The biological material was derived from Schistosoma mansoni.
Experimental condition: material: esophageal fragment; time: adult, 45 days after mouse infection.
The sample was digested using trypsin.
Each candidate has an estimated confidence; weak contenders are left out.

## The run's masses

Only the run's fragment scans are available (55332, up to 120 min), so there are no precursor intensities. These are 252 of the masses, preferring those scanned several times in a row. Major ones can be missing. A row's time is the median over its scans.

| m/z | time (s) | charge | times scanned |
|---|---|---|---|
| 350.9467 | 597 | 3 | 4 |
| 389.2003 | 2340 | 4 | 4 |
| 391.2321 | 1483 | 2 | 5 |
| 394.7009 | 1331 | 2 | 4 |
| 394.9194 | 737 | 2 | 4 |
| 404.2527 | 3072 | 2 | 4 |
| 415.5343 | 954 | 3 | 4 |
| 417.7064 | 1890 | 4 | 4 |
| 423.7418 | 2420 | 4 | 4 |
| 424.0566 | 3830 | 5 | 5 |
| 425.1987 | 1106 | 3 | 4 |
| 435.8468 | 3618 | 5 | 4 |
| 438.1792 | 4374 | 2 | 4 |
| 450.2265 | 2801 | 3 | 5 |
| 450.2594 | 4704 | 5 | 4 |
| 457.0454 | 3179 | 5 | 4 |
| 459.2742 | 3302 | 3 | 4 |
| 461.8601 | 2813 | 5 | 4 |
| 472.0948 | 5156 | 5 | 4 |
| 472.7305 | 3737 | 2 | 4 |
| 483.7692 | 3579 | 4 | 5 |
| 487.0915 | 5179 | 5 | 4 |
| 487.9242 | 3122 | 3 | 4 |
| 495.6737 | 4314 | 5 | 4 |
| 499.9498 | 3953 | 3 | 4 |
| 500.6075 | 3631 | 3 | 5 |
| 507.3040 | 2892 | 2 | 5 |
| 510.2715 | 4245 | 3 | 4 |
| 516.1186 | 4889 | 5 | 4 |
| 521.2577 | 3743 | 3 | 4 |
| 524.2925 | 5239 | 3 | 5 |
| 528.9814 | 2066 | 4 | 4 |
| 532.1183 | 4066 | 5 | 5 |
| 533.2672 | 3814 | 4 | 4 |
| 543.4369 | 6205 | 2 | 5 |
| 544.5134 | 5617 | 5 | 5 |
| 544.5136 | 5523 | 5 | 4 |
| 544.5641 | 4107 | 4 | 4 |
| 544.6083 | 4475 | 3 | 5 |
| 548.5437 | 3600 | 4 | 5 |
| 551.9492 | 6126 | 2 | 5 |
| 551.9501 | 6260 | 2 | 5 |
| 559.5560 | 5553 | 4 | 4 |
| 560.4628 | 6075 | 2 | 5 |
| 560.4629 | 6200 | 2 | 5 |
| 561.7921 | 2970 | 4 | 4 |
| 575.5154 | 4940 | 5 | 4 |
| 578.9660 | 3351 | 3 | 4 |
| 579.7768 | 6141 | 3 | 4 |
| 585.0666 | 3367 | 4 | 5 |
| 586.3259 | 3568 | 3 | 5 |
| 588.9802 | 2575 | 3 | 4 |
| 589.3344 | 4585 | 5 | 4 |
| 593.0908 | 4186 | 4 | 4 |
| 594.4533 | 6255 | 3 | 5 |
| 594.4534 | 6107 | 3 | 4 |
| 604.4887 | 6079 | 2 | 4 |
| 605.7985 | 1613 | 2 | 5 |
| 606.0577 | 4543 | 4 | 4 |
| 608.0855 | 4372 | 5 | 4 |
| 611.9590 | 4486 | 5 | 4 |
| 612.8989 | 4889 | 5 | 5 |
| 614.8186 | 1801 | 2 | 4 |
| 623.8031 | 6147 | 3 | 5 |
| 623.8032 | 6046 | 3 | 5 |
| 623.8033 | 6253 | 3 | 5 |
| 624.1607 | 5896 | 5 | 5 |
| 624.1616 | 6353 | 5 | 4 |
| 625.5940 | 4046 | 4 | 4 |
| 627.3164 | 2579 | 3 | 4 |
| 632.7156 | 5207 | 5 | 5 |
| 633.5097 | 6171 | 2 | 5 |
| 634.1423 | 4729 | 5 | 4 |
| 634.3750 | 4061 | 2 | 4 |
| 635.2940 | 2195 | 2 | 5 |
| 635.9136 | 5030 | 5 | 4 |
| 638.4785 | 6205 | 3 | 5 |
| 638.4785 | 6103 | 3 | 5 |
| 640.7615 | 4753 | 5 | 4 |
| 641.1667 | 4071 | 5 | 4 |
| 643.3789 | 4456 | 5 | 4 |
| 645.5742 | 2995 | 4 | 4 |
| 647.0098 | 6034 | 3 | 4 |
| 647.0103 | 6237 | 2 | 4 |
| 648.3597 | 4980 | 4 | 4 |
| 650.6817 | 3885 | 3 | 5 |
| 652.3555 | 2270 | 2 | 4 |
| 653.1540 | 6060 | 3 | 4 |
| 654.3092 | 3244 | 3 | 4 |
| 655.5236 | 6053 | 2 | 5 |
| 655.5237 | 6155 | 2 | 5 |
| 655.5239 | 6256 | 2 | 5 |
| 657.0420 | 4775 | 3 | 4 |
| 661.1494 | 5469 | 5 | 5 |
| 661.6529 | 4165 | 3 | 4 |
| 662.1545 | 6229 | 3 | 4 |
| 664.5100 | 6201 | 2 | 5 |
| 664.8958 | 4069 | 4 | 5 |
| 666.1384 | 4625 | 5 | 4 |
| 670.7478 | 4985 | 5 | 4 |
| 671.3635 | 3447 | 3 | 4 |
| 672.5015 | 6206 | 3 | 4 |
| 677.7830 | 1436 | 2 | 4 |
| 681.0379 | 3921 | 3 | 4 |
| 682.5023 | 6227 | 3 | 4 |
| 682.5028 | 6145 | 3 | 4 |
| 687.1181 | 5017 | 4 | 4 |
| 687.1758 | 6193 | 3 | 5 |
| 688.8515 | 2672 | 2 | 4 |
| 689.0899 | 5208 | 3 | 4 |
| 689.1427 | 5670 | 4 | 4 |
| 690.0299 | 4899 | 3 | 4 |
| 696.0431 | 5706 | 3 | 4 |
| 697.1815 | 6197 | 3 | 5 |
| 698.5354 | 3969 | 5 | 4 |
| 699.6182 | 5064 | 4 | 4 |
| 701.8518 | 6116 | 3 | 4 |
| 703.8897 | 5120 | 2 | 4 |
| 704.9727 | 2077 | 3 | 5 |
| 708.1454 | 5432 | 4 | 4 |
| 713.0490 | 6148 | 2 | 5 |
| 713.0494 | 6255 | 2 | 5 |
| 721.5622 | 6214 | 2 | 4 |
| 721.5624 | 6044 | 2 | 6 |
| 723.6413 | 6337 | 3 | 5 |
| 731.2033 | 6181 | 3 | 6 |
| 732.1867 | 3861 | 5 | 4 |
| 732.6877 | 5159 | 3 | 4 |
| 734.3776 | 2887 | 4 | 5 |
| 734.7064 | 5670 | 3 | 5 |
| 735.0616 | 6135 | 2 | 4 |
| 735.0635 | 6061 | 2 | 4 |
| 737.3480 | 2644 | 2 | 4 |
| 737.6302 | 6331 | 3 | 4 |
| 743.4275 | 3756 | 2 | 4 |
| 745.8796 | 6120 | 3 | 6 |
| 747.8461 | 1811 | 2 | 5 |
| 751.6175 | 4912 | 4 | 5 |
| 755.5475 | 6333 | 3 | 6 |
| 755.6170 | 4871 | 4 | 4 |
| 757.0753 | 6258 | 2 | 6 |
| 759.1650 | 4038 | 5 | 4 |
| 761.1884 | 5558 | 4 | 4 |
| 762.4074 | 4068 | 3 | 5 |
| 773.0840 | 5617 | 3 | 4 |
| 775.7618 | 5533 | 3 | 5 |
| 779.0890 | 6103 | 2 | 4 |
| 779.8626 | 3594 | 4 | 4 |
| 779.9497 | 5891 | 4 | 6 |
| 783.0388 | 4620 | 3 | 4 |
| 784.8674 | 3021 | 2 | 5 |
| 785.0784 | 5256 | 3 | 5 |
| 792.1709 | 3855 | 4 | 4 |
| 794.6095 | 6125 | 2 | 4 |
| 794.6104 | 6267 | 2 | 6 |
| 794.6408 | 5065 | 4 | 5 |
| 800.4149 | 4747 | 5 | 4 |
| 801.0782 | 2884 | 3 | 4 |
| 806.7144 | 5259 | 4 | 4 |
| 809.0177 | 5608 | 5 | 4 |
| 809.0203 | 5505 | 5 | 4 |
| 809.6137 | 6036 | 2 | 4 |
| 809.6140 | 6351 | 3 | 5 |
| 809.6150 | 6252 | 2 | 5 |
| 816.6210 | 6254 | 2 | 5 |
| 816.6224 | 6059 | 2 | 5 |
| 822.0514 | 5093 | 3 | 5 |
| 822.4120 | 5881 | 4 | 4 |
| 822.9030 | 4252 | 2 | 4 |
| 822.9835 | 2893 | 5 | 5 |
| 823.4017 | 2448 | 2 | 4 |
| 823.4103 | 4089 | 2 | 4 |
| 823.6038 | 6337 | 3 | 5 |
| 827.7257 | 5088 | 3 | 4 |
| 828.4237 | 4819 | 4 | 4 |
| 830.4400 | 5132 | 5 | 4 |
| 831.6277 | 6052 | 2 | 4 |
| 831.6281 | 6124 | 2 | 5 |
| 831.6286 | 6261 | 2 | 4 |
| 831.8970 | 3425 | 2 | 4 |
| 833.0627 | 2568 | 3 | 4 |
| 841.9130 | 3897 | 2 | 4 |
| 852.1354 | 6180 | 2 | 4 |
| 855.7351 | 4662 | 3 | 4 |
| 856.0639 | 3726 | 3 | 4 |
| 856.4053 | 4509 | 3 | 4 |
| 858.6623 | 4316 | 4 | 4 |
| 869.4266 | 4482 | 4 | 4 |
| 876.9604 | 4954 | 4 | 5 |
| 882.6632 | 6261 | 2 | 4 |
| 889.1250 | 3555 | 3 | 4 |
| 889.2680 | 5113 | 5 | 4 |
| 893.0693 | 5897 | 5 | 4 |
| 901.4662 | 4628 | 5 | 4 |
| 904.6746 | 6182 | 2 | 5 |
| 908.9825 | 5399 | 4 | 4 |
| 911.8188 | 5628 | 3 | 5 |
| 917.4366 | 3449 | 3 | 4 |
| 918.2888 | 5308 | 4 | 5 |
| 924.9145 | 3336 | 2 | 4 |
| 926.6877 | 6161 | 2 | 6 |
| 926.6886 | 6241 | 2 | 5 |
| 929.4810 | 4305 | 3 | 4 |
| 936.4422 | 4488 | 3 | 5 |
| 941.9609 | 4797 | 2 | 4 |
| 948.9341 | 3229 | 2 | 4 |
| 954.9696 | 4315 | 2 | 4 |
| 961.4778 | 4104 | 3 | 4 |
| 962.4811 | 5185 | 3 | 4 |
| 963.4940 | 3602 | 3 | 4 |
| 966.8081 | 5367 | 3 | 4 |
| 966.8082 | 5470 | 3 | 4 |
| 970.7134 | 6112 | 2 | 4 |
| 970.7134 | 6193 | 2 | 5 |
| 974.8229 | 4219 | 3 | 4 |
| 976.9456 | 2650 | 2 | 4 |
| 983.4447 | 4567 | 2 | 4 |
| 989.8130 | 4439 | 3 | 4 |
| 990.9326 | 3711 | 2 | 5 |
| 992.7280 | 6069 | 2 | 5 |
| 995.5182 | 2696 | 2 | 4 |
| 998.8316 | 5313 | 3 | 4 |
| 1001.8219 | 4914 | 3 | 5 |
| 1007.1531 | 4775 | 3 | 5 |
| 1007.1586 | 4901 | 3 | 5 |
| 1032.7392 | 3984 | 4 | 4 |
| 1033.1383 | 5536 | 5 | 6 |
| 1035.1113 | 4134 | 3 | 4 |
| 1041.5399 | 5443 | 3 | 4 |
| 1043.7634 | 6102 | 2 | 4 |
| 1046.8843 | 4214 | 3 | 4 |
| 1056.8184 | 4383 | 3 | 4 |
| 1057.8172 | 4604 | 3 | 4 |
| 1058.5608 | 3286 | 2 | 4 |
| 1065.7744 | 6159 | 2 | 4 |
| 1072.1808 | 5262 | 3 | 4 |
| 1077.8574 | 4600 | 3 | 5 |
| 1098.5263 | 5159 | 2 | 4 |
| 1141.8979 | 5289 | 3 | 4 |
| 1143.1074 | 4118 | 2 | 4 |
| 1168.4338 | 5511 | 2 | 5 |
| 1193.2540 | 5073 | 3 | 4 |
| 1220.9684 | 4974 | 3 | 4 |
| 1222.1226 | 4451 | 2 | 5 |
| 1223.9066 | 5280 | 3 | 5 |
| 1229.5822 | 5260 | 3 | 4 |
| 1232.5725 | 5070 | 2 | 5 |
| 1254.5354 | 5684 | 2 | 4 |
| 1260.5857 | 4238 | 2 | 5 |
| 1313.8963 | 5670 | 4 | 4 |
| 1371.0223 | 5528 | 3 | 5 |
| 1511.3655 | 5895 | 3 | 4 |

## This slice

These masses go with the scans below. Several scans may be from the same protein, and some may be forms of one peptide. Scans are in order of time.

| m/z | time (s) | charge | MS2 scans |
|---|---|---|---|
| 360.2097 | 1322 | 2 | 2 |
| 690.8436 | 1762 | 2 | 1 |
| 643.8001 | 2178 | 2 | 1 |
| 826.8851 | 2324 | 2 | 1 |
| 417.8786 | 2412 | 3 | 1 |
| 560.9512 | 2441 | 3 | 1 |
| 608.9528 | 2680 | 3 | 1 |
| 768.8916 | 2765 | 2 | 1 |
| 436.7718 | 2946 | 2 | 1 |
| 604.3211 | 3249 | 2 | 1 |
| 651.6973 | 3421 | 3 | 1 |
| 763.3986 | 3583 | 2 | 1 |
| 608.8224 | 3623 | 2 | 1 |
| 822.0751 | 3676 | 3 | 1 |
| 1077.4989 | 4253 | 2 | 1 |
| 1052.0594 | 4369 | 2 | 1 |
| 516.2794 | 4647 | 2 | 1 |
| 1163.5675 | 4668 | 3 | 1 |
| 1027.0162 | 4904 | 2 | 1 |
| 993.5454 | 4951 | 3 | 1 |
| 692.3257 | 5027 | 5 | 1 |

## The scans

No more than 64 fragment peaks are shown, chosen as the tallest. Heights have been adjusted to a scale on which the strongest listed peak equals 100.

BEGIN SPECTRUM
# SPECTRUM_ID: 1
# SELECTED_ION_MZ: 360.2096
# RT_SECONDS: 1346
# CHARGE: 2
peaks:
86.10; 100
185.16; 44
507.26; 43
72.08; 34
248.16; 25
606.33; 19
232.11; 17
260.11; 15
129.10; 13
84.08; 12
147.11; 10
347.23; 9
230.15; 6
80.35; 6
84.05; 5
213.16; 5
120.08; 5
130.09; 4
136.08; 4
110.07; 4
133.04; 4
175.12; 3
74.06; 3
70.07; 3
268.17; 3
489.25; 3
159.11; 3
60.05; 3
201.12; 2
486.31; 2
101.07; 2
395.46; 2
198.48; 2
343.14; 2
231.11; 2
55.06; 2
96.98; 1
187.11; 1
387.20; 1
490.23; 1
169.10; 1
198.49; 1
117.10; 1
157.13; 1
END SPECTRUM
Suggested sequence: IVMTGAK
Est. probability: 50%
Peak annotations: 72.08 = imm. V | 74.06 = imm. T | 84.08 = imm. K-NH3 | 86.10 = imm. L/I | 129.10 = y1-H2O | 130.09 = y1-NH3 | 147.11 = y1 | 185.16 = a2 | 201.12 = y2-NH3 | 213.16 = b2 | 489.25 = y5-H2O | 490.23 = y5-NH3 | 507.26 = y5 | 606.33 = y6

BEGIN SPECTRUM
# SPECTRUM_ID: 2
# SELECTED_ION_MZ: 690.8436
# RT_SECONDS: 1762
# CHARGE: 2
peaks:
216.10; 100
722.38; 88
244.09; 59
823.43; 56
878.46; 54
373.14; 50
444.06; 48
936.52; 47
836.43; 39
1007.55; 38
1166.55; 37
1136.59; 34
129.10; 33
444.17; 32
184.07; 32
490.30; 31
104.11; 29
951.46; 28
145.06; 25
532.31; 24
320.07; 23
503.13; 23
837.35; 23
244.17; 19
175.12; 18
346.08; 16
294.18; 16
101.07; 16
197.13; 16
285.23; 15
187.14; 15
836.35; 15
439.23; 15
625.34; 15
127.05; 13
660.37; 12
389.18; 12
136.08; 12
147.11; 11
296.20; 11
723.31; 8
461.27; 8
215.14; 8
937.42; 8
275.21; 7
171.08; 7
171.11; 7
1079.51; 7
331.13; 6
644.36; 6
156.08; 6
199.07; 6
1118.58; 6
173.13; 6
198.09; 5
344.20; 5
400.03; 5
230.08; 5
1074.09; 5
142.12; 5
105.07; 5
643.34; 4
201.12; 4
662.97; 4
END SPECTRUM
Suggested sequence: LTSQDNPSVTYR
Est. probability: 99%
Peak annotations: 101.07 = imm. Q | 136.08 = imm. Y | 175.12 = y1 | 187.14 = a2 | 197.13 = b2-H2O | 215.14 = b2 | 331.13 = SQD internal | 439.23 = y3 | 625.34 = y5 | 722.38 = y6 | 836.43 = y7 | 951.46 = y8 | 1079.51 = y9 | 1166.55 = y10

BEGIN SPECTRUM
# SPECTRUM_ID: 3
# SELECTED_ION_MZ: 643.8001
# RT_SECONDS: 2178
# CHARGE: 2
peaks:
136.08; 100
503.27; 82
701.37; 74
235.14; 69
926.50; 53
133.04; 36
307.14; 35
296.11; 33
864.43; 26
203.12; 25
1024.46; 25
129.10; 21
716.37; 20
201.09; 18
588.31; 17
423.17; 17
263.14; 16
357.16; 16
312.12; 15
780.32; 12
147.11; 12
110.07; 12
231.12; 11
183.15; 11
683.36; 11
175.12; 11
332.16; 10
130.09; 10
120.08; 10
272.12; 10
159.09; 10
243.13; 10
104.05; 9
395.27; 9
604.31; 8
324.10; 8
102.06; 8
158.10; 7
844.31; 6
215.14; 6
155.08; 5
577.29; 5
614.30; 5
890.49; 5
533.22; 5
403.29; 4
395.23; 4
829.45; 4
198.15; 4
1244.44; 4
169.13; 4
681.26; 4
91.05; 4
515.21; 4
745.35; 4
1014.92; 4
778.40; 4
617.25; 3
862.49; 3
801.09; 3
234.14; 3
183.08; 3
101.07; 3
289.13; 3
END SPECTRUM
Suggested sequence: YVC[+57.0215]YPTPVC[+57.0215]K
Est. probability: 99%
Peak annotations: 129.10 = y1-H2O | 130.09 = y1-NH3 | 133.04 = imm. C(cam) | 136.08 = imm. Y | 147.11 = y1 | 235.14 = a2 | 263.14 = b2 | 289.13 = y2-H2O | 296.11 = C[+57.0215]Y-CO internal | 307.14 = y2 | 324.10 = C[+57.0215]Y internal | 357.16 = PVC[+57.0215] internal | 395.23 = PTPV internal | 423.17 = b3 | 503.27 = y4 | 604.31 = y5 | 683.36 = y6-H2O | 701.37 = y6 | 864.43 = y7 | 1024.46 = y8

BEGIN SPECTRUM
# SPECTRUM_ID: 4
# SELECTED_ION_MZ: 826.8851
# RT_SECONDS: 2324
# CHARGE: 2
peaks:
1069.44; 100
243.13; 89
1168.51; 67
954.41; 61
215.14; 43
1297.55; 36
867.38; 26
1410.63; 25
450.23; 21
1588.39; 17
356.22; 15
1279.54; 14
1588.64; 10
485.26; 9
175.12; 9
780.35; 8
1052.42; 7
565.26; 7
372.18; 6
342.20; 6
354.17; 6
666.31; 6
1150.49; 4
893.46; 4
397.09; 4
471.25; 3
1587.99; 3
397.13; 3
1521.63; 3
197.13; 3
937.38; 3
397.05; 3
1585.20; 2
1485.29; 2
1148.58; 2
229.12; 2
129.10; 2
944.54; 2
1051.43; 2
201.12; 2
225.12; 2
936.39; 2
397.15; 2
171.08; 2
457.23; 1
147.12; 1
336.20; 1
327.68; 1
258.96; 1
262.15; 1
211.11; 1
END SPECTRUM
Suggested sequence: LELEVDSSNTDSTSR
Est. probability: 99%
Peak annotations: 175.12 = y1 | 201.12 = EV-CO internal | 211.11 = EV-H2O internal | 215.14 = a2 | 225.12 = b2-H2O | 229.12 = EV internal | 243.13 = b2 | 262.15 = y2 | 342.20 = LEV internal | 354.17 = ELE-H2O internal | 356.22 = b3 | 372.18 = ELE internal | 450.23 = y4 | 457.23 = LEVD internal | 471.25 = ELEV internal | 485.26 = b4 | 565.26 = y5 | 666.31 = y6 | 780.35 = y7 | 867.38 = y8 | 936.39 = y9-H2O | 937.38 = y9-NH3 | 954.41 = y9 | 1051.43 = y10-H2O | 1052.42 = y10-NH3 | 1069.44 = y10 | 1150.49 = y11-H2O | 1168.51 = y11 | 1279.54 = y12-H2O | 1297.55 = y12 | 1410.63 = y13

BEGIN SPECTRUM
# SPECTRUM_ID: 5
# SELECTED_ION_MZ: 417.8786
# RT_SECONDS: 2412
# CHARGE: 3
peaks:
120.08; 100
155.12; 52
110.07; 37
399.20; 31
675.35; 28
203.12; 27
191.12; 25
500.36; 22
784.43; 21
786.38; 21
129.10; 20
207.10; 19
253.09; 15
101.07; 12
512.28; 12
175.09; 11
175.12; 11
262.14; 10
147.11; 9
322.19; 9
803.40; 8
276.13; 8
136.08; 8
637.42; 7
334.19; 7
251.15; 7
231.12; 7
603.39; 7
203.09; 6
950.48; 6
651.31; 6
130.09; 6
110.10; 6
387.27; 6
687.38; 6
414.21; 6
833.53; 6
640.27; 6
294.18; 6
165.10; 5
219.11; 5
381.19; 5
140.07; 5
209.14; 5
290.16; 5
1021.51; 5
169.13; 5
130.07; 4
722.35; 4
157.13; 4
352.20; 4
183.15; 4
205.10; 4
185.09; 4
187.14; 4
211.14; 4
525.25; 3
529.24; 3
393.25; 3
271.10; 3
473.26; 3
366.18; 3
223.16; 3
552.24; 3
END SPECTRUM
Suggested sequence: VMAFQYIHDK
Est. probability: 99%
Peak annotations: 101.07 = imm. Q | 110.07 = imm. H | 120.08 = imm. F | 129.10 = y1-H2O | 130.09 = y1-NH3 | 136.08 = imm. Y | 147.11 = y1 | 175.09 = MA-CO internal | 191.12 = AF-CO internal | 203.09 = MA internal | 203.12 = a2 | 219.11 = AF internal | 223.16 = IH-CO internal | 231.12 = b2 | 251.15 = IH internal | 253.09 = HD internal | 262.14 = y2 | 276.13 = FQ internal | 366.18 = IHD internal | 381.19 = y3-H2O | 399.20 = y3 | 414.21 = YIH internal | 512.28 = y4 | 529.24 = YIHD internal | 675.35 = y5 | 786.38 = y6-NH3 | 803.40 = y6 | 950.48 = y7 | 1021.51 = y8

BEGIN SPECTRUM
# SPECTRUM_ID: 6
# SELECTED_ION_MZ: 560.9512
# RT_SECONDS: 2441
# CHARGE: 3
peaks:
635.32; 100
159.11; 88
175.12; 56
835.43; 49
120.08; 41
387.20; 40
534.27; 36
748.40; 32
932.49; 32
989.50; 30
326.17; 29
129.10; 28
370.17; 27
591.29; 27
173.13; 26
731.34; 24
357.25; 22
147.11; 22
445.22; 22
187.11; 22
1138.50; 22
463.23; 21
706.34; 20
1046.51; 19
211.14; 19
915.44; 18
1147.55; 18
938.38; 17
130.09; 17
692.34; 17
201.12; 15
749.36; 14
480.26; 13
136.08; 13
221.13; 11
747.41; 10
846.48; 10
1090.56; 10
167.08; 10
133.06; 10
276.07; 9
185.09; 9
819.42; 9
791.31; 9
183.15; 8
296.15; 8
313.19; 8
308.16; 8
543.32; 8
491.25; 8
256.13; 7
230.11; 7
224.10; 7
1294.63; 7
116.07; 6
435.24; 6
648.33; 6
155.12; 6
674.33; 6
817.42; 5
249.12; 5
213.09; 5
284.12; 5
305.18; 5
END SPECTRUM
Suggested sequence: SVSLFTGSNC[+57.0215]RDPIK
Est. probability: 99%
Peak annotations: 120.08 = imm. F | 129.10 = y1-H2O | 130.09 = y1-NH3 | 147.11 = y1 | 159.11 = a2 | 187.11 = b2 | 256.13 = b3-H2O | 326.17 = DPI internal | 357.25 = y3 | 1046.51 = y9 | 1147.55 = y10 | 1294.63 = y11

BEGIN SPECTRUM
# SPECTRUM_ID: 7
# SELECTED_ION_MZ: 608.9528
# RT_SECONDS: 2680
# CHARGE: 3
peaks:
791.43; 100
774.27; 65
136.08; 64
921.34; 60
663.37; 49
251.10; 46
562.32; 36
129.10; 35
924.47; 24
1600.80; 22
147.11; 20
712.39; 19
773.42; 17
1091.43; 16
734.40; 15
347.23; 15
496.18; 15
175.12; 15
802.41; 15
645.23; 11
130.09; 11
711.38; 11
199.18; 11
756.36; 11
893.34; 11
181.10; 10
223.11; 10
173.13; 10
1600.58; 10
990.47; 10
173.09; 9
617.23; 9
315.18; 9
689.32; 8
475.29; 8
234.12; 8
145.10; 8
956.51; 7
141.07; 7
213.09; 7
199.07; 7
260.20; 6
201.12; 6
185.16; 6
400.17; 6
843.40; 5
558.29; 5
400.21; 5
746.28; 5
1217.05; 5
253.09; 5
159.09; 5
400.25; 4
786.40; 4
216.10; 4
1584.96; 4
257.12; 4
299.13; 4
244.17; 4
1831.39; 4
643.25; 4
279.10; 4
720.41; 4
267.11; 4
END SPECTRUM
Suggested sequence: DYNDHEFLGATSQSIK
Est. probability: 99%
Peak annotations: 129.10 = y1-H2O | 130.09 = y1-NH3 | 136.08 = imm. Y | 145.10 = AT-CO internal | 147.11 = y1 | 173.09 = AT internal | 173.13 = SI-CO internal | 201.12 = SI internal | 216.10 = SQ internal | 251.10 = a2 | 253.09 = DH internal | 260.20 = y2 | 267.11 = HE internal | 279.10 = b2 | 347.23 = y3 | 475.29 = y4 | 496.18 = NDHE internal | 562.32 = y5 | 617.23 = a5 | 645.23 = b5 | 663.37 = y6 | 734.40 = y7 | 746.28 = a6 | 773.42 = y8-H2O | 774.27 = b6 | 791.43 = y8 | 893.34 = a7 | 921.34 = b7 | 1091.43 = b9

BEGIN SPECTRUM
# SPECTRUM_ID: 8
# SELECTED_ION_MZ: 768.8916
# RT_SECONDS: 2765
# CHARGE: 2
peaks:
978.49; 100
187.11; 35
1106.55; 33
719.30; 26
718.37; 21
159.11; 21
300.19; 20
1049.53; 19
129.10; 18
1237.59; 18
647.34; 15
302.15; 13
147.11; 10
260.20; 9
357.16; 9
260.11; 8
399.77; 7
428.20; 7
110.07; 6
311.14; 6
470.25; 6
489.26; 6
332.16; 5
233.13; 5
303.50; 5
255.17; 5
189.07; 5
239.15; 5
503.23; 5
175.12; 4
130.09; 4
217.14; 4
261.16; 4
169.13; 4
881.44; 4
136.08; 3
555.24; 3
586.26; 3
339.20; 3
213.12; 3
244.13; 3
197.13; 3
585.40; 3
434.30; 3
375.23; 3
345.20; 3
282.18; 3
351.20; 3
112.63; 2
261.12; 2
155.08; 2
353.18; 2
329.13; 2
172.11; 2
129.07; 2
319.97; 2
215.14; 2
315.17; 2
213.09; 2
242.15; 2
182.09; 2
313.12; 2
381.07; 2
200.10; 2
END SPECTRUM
Suggested sequence: SVIMGAPYAGNTDIK
Est. probability: 99%
Peak annotations: 129.07 = GA internal | 129.10 = y1-H2O | 130.09 = y1-NH3 | 136.08 = imm. Y | 147.11 = y1 | 159.11 = a2 | 187.11 = b2 | 189.07 = MG internal | 233.13 = PY-CO internal | 260.11 = MGA internal | 260.20 = y2 | 261.12 = PY internal | 282.18 = b3-H2O | 300.19 = b3 | 302.15 = IMG internal | 332.16 = APY internal | 357.16 = MGAP internal | 375.23 = y3 | 470.25 = b5-H2O | 503.23 = PYAGN internal | 647.34 = y6 | 718.37 = y7 | 881.44 = y8 | 978.49 = y9 | 1049.53 = y10 | 1106.55 = y11 | 1237.59 = y12

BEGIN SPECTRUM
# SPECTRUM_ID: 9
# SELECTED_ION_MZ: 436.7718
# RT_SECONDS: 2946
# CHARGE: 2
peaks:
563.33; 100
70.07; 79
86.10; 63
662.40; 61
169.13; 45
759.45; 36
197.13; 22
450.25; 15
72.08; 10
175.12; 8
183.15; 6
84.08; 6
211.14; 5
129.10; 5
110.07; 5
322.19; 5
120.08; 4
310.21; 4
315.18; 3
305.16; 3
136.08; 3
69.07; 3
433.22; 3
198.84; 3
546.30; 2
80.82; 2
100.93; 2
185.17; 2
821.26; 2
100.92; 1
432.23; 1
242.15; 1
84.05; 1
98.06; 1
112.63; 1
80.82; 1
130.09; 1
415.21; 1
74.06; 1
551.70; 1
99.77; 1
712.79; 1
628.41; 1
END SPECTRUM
Suggested sequence: IPVIQFR
Est. probability: 99%
Peak annotations: 70.07 = imm. P | 72.08 = imm. V | 84.05 = imm. Q-NH3 | 86.10 = imm. L/I | 120.08 = imm. F | 169.13 = PV-CO internal | 175.12 = y1 | 183.15 = a2 | 197.13 = PV internal | 211.14 = b2 | 242.15 = IQ internal | 305.16 = y2-NH3 | 310.21 = b3 | 322.19 = y2 | 432.23 = y3-H2O | 433.22 = y3-NH3 | 450.25 = y3 | 546.30 = y4-NH3 | 563.33 = y4 | 662.40 = y5 | 759.45 = y6

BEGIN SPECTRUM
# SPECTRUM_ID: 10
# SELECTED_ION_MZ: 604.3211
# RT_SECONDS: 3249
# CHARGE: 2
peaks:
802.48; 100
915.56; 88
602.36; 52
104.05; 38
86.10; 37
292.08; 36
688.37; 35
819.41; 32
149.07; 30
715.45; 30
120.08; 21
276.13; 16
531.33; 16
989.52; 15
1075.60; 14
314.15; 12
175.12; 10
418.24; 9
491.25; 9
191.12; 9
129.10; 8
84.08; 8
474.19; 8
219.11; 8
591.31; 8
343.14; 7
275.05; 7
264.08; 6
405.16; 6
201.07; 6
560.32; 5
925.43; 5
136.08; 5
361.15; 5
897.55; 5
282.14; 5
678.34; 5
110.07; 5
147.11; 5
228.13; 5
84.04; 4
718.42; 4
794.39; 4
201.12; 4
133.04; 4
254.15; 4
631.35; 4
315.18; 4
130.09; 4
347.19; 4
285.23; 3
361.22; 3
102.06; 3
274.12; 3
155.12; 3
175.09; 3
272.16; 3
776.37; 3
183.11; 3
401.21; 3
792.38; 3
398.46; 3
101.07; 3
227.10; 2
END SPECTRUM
Suggested sequence: MC[+57.0215]LSIALTAAR with an M+1 precursor
Est. probability: 90%
Peak annotations: 86.10 = imm. L/I | 104.05 = imm. M | 133.04 = imm. C(cam) | 175.12 = y1 | 183.11 = LS-H2O internal | 201.12 = LS internal | 254.15 = SIA-H2O internal | 264.08 = a2 | 272.16 = SIA internal | 274.12 = C[+57.0215]L internal | 292.08 = b2 | 343.14 = C[+57.0215]LS-H2O internal | 361.15 = C[+57.0215]LS internal | 401.21 = y4-NH3 | 405.16 = b3 | 418.24 = y4 | 474.19 = b4-H2O | 531.33 = y5 | 602.36 = y6 | 715.45 = y7 | 802.48 = y8 | 897.55 = y9-H2O | 915.56 = y9 | 1075.60 = y10
Another precursor seems to contribute: AFGLMGATLNGR/2 at m/z 604.32, with 219.11 = b2 | 276.13 = b3 | 560.32 = y5 | 631.35 = y6 | 688.37 = y7 | 819.41 = y8 | 989.52 = y10

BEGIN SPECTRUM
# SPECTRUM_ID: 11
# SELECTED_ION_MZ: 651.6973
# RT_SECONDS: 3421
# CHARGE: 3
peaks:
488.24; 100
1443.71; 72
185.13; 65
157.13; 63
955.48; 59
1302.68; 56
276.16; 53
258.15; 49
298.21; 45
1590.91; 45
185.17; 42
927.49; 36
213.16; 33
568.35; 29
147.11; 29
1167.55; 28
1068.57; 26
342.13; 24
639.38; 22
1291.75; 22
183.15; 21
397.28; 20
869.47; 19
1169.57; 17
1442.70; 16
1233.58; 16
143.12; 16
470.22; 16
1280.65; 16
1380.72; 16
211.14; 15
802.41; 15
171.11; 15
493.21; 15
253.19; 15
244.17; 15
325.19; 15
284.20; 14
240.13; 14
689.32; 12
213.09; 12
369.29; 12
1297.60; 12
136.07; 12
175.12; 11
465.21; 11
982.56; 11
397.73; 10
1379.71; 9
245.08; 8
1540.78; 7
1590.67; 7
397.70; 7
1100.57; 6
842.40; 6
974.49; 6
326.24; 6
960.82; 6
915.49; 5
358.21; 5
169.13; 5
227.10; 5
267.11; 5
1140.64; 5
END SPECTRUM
Suggested sequence: ALIVLPLSGDRDTIPDEK with an M+1 precursor
Est. probability: 90%
Peak annotations: 147.11 = y1 | 157.13 = a2 | 185.13 = b2 | 258.15 = y2-H2O | 276.16 = y2 | 298.21 = b3 | 326.24 = LIV internal | 342.13 = PDE internal | 369.29 = a4 | 397.28 = b4 | 470.22 = y4-H2O | 488.24 = y4 | 568.35 = b11^2 | 955.48 = y8-H2O | 1442.70 = y13 | 1443.71 = y13 isotope

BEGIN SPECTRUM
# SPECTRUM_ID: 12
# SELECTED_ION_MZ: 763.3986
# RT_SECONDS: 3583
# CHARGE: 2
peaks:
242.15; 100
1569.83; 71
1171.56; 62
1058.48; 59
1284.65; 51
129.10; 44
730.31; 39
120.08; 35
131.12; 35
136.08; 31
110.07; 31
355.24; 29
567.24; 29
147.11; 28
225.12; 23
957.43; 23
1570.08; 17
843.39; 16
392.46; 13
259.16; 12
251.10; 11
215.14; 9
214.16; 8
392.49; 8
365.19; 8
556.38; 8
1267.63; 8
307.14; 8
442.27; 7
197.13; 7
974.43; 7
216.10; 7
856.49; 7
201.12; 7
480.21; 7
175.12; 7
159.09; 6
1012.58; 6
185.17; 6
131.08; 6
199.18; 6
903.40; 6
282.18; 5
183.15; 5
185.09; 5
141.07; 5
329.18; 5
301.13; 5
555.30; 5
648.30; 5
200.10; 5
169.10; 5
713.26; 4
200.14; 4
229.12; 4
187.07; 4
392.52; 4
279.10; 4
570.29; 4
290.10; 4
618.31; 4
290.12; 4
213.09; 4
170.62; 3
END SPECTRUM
Suggested sequence: IQILTNLYSDSMK
Est. probability: 99%
Peak annotations: 129.10 = y1-H2O | 136.08 = imm. Y | 147.11 = y1 | 197.13 = LT-H2O internal | 214.16 = a2 | 215.14 = LT internal | 216.10 = TN internal | 225.12 = b2-NH3 | 242.15 = b2 | 251.10 = YS internal | 290.10 = SDS internal | 329.18 = LTN internal | 355.24 = b3 | 365.19 = y3 | 442.27 = ILTN internal | 480.21 = y4 | 567.24 = y5 | 730.31 = y6 | 843.39 = y7 | 957.43 = y8 | 1058.48 = y9 | 1171.56 = y10 | 1267.63 = y11-NH3 | 1284.65 = y11

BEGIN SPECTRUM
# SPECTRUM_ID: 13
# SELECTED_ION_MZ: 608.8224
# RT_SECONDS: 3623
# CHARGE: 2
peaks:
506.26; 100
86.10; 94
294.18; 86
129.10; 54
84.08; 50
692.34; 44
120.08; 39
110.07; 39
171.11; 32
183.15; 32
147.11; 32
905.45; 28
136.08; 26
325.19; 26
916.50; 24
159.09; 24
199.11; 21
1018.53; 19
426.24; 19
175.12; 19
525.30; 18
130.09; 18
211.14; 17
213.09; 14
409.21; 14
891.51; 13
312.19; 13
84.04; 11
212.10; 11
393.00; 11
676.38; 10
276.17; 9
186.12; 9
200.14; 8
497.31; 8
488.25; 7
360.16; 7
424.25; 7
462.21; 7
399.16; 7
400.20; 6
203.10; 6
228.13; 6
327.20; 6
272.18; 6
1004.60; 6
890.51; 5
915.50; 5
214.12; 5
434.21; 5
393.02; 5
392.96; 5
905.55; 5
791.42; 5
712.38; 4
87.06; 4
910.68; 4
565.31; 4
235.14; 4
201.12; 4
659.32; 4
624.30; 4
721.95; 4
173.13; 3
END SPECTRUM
Suggested sequence: TPLNVWPDFK
Est. probability: 99%
Peak annotations: 84.08 = imm. K-NH3 | 86.10 = imm. L/I | 87.06 = imm. N | 120.08 = imm. F | 129.10 = y1-H2O | 130.09 = y1-NH3 | 147.11 = y1 | 159.09 = imm. W | 171.11 = a2 | 183.15 = PL-CO internal | 186.12 = NV-CO internal | 199.11 = b2 | 200.14 = LN-CO internal | 211.14 = PL internal | 213.09 = PD internal | 214.12 = NV internal | 228.13 = LN internal | 276.17 = y2-H2O | 294.18 = y2 | 312.19 = b3 | 325.19 = PLN internal | 327.20 = LNV internal | 360.16 = PDF internal | 399.16 = WPD internal | 400.20 = NVW internal | 409.21 = y3 | 424.25 = PLNV internal | 426.24 = b4 | 488.25 = y4-H2O | 497.31 = a5 | 506.26 = y4 | 525.30 = b5 | 692.34 = y5 | 791.42 = y6 | 905.45 = y7 | 1018.53 = y8

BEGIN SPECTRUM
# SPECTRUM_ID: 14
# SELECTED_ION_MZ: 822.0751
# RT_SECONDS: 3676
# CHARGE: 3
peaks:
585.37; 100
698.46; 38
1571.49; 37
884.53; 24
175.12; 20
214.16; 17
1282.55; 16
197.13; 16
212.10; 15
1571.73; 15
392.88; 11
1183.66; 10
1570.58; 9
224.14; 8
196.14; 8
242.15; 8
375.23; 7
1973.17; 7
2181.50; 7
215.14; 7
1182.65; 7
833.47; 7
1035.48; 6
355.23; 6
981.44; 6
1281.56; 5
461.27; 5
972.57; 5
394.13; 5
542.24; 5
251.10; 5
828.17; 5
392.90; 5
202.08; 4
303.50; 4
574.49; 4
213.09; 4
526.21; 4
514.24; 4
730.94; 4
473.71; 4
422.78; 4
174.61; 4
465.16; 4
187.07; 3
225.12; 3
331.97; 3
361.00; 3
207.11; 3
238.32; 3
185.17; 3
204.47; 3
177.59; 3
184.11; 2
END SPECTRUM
Suggested sequence: FQEHPNEVANDPNSWLPISIR with an M+1 precursor
Est. probability: 85%
Peak annotations: 175.12 = y1 | 184.11 = PN-CO internal | 202.08 = NS internal | 212.10 = PN internal | 213.09 = DP internal | 375.23 = y3 | 514.24 = a4 | 542.24 = b4 | 585.37 = y5 | 698.46 = y6 | 884.53 = y7 | 981.44 = b8 | 1281.56 = b11

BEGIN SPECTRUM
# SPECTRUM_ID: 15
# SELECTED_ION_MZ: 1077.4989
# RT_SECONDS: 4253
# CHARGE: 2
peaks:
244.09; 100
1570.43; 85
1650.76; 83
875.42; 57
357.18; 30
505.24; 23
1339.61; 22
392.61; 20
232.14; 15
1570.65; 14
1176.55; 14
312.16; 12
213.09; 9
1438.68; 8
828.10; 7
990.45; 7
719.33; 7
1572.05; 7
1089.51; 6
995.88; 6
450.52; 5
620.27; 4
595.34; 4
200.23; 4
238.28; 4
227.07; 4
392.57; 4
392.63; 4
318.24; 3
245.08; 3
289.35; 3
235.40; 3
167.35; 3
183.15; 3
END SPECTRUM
Suggested sequence: DQIFPDVYSVDGVVDASDGR
Est. probability: 99%
Peak annotations: 213.09 = PD internal | 227.07 = b2-NH3 | 232.14 = y2 | 244.09 = b2 | 312.16 = PDV internal | 357.18 = b3 | 505.24 = y5 | 620.27 = y6 | 719.33 = y7 | 875.42 = y9 | 990.45 = y10 | 1089.51 = y11 | 1176.55 = y12 | 1339.61 = y13 | 1438.68 = y14 | 1650.76 = y16

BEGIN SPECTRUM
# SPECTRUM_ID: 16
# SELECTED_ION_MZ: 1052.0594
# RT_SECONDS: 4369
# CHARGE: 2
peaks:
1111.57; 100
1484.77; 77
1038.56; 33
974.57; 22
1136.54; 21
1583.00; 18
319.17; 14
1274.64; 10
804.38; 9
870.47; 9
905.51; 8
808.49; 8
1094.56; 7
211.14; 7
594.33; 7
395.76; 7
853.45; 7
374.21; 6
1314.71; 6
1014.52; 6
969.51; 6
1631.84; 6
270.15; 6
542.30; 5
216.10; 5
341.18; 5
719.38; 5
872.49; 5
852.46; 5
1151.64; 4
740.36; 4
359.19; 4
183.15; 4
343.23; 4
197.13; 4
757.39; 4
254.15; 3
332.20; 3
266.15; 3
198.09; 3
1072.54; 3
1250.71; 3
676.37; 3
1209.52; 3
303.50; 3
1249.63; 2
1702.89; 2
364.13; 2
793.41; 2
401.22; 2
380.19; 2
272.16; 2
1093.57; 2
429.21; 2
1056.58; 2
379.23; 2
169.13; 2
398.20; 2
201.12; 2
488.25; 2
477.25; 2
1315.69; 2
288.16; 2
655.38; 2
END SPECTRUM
Suggested sequence: LSSLAFPLYPPLPATTDGSR
Est. probability: 99%
Peak annotations: 183.15 = PL-CO internal | 201.12 = b2 | 211.14 = PL internal | 254.15 = SLA-H2O internal | 270.15 = b3-H2O | 272.16 = SLA internal | 288.16 = b3 | 319.17 = y3 | 332.20 = LAF internal | 359.19 = SSLA internal | 374.21 = PLY internal | 379.23 = PLPA internal | 804.38 = y8 | 1014.52 = y10 | 1093.57 = y11-H2O | 1094.56 = y11-NH3 | 1111.57 = y11 | 1274.64 = y12 | 1484.77 = y14 | 1631.84 = y15 | 1702.89 = y16

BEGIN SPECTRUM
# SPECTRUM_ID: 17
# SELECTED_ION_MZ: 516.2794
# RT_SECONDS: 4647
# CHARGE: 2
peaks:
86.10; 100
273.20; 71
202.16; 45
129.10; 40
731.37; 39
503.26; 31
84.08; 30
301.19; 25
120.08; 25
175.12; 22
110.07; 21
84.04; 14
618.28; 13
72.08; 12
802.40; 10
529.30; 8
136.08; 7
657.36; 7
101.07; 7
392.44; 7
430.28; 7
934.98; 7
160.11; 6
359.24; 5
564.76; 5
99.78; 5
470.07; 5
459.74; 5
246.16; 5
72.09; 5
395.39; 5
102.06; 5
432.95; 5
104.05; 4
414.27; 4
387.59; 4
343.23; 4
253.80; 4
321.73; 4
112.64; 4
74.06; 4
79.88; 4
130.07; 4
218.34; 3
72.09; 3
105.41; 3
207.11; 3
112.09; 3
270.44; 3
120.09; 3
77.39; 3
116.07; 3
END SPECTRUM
Suggested sequence: KTAAD[+57.0215]IEAR
Est. probability: 45%
Lower-ranked matches: KTAADIE[+57.0215]AR [10%]
The fragments leave the site open.
Peak annotations for the leading candidate: 74.06 = imm. T | 84.04 = imm. E-H2O | 84.08 = imm. K-NH3 | 86.10 = imm. L/I | 102.06 = imm. E | 112.09 = imm. R-NH3 | 175.12 = y1 | 246.16 = y2 | 273.20 = a3 | 301.19 = b3 | 657.36 = b6 | 731.37 = y6 | 802.40 = y7

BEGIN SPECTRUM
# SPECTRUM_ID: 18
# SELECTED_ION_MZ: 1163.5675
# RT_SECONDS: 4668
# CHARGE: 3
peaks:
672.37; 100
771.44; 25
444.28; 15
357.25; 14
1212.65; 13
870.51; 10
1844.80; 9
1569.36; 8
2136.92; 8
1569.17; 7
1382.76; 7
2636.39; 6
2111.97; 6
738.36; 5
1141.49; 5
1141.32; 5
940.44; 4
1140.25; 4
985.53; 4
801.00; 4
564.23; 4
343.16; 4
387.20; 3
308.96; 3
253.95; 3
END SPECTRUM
Suggested sequence: NSPDFGAHLPSYTDDLDFNGINDLVVPMSPIK
Est. probability: 60%
Peak annotations: 343.16 = IND internal | 357.25 = y3 | 444.28 = y4 | 564.23 = PSYTD internal | 672.37 = y6 | 771.44 = y7 | 870.51 = y8 | 1212.65 = y11 | 1382.76 = y13

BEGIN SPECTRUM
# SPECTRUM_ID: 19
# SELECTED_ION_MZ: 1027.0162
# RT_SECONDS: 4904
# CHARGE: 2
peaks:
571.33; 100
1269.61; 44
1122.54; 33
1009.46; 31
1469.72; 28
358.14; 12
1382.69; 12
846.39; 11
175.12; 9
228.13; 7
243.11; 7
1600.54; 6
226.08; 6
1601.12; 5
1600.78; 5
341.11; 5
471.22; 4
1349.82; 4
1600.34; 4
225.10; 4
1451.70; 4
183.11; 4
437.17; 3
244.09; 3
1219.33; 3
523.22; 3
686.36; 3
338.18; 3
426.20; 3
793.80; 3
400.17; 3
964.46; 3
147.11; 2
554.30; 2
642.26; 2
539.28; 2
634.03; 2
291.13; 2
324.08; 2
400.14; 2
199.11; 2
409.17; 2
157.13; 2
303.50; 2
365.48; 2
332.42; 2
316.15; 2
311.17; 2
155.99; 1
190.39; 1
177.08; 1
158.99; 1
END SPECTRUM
Suggested sequence: INQDLSLFLYC[+57.0215]DPLWR
Est. probability: 99%
Peak annotations: 175.12 = y1 | 228.13 = b2 | 243.11 = NQ internal | 244.09 = QD internal | 316.15 = DLS internal | 338.18 = b3-H2O | 358.14 = NQD internal | 471.22 = b4 | 554.30 = y4-NH3 | 571.33 = y4 | 686.36 = y5 | 846.39 = y6 | 1009.46 = y7 | 1122.54 = y8 | 1269.61 = y9 | 1382.69 = y10 | 1469.72 = y11

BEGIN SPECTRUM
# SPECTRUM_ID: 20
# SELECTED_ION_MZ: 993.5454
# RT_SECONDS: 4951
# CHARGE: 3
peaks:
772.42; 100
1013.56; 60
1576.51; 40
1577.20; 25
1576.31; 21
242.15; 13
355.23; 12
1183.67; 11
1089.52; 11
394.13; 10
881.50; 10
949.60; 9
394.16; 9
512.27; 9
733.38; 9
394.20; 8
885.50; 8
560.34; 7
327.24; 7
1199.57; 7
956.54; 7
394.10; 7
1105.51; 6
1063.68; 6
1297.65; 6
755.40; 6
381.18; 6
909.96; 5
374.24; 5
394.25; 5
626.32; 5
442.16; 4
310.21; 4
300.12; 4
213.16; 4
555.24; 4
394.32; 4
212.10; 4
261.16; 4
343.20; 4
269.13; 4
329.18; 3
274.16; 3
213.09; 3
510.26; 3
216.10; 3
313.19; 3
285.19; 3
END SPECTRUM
Suggested sequence: IGALIADNLIDDGATLQTGIGAIPDSVLNK
Est. probability: 90%
Peak annotations: 213.09 = PD internal | 213.16 = VL internal | 242.15 = b3 | 261.16 = y2 | 300.12 = PDS internal | 327.24 = a4 | 329.18 = y6-H2O^2 | 343.20 = TLQ internal | 355.23 = b4 | 374.24 = y3 | 512.27 = PDSVL internal | 560.34 = y5 | 626.32 = PDSVLN internal | 772.42 = y7 | 881.50 = b9 | 885.50 = y8 | 956.54 = y9 | 1013.56 = y10 | 1183.67 = y12

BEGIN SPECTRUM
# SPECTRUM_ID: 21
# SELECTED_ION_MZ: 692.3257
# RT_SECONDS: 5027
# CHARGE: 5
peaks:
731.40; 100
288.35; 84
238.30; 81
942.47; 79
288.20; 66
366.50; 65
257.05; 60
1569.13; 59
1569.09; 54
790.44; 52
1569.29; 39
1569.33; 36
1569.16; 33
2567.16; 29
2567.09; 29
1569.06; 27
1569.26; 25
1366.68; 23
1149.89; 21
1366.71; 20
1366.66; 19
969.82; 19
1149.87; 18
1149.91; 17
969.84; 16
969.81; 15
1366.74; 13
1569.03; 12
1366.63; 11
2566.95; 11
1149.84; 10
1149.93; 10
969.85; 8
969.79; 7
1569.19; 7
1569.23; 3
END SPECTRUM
Suggested sequence: unknown

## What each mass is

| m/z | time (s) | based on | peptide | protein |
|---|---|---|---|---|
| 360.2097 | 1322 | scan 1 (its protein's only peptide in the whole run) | IVMTGAK (uncertain) | Putative tata-box binding protein (G4V701), if the peptide is right (rests on one peptide) |
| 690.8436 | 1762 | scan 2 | LTSQDNPSVTYR | RING-type domain-containing protein (A0A5K4FFL7) |
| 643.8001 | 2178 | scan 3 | YVC[+57.0215]YPTPVC[+57.0215]K | Integrin (A0A5K4F239) |
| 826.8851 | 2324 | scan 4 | LELEVDSSNTDSTSR | Integrin (A0A5K4F239) |
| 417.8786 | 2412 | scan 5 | VMAFQYIHDK | Integrin (A0A5K4F239) |
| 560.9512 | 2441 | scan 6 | SVSLFTGSNC[+57.0215]RDPIK | Acetyl-CoA hydrolase (G4V5J1) |
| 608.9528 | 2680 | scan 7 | DYNDHEFLGATSQSIK | Integrin (A0A5K4F239) |
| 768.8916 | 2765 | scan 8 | SVIMGAPYAGNTDIK | Integrin (A0A5K4F239) |
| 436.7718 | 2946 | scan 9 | IPVIQFR | Integrin (A0A5K4F239) |
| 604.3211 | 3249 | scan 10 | MC[+57.0215]LSIALTAAR with an M+1 precursor | - |
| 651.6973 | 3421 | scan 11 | ALIVLPLSGDRDTIPDEK with an M+1 precursor | Putative sfrs11 protein (G4V7Z2) |
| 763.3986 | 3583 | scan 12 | IQILTNLYSDSMK | Integrin (A0A5K4F239) |
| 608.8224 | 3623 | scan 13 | TPLNVWPDFK | Integrin (A0A5K4F239) |
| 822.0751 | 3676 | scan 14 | FQEHPNEVANDPNSWLPISIR with an M+1 precursor | RING-type domain-containing protein (A0A5K4FFL7) |
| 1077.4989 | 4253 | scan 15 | DQIFPDVYSVDGVVDASDGR | RING-type domain-containing protein (A0A5K4FFL7) |
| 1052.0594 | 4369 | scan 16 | LSSLAFPLYPPLPATTDGSR | Putative sfrs11 protein (G4V7Z2) |
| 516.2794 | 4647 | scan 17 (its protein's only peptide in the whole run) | KTAAD[+57.0215]IEAR (only a guess) | Dynein-1, subspecies f (A0A5K4F9T0), if the peptide is right (rests on one peptide) |
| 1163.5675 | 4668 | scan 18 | NSPDFGAHLPSYTDDLDFNGINDLVVPMSPIK (uncertain) | Integrin (A0A5K4F239), if the peptide is right |
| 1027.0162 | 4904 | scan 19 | INQDLSLFLYC[+57.0215]DPLWR | Integrin (A0A5K4F239) |
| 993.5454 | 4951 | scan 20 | IGALIADNLIDDGATLQTGIGAIPDSVLNK | Acetyl-CoA hydrolase (G4V5J1) |
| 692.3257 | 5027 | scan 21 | unlabelled | - |

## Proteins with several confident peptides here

- Scans 2, 14 and 15: 3 peptides of RING-type domain-containing protein (A0A5K4FFL7). These scans cover residues 248-268 and 281-312 of its 881 residues.
- Scans 3, 4, 5, 7, 8, 9, 12, 13 and 19: 9 peptides of Integrin (A0A5K4F239). These scans cover residues 67-76, 204-235, 322-334, 434-448, 776-785, 800-809, 874-888 and 1194-1200 of its 1467 residues. Scan 18 may belong here too.
- Scans 6 and 20: 2 peptides of Acetyl-CoA hydrolase (G4V5J1). These scans cover residues 122-136 and 243-272 of its 483 residues.
- Scans 11 and 16: 2 peptides of Putative sfrs11 protein (G4V7Z2). These scans cover residues 78-95 and 141-160 of its 581 residues.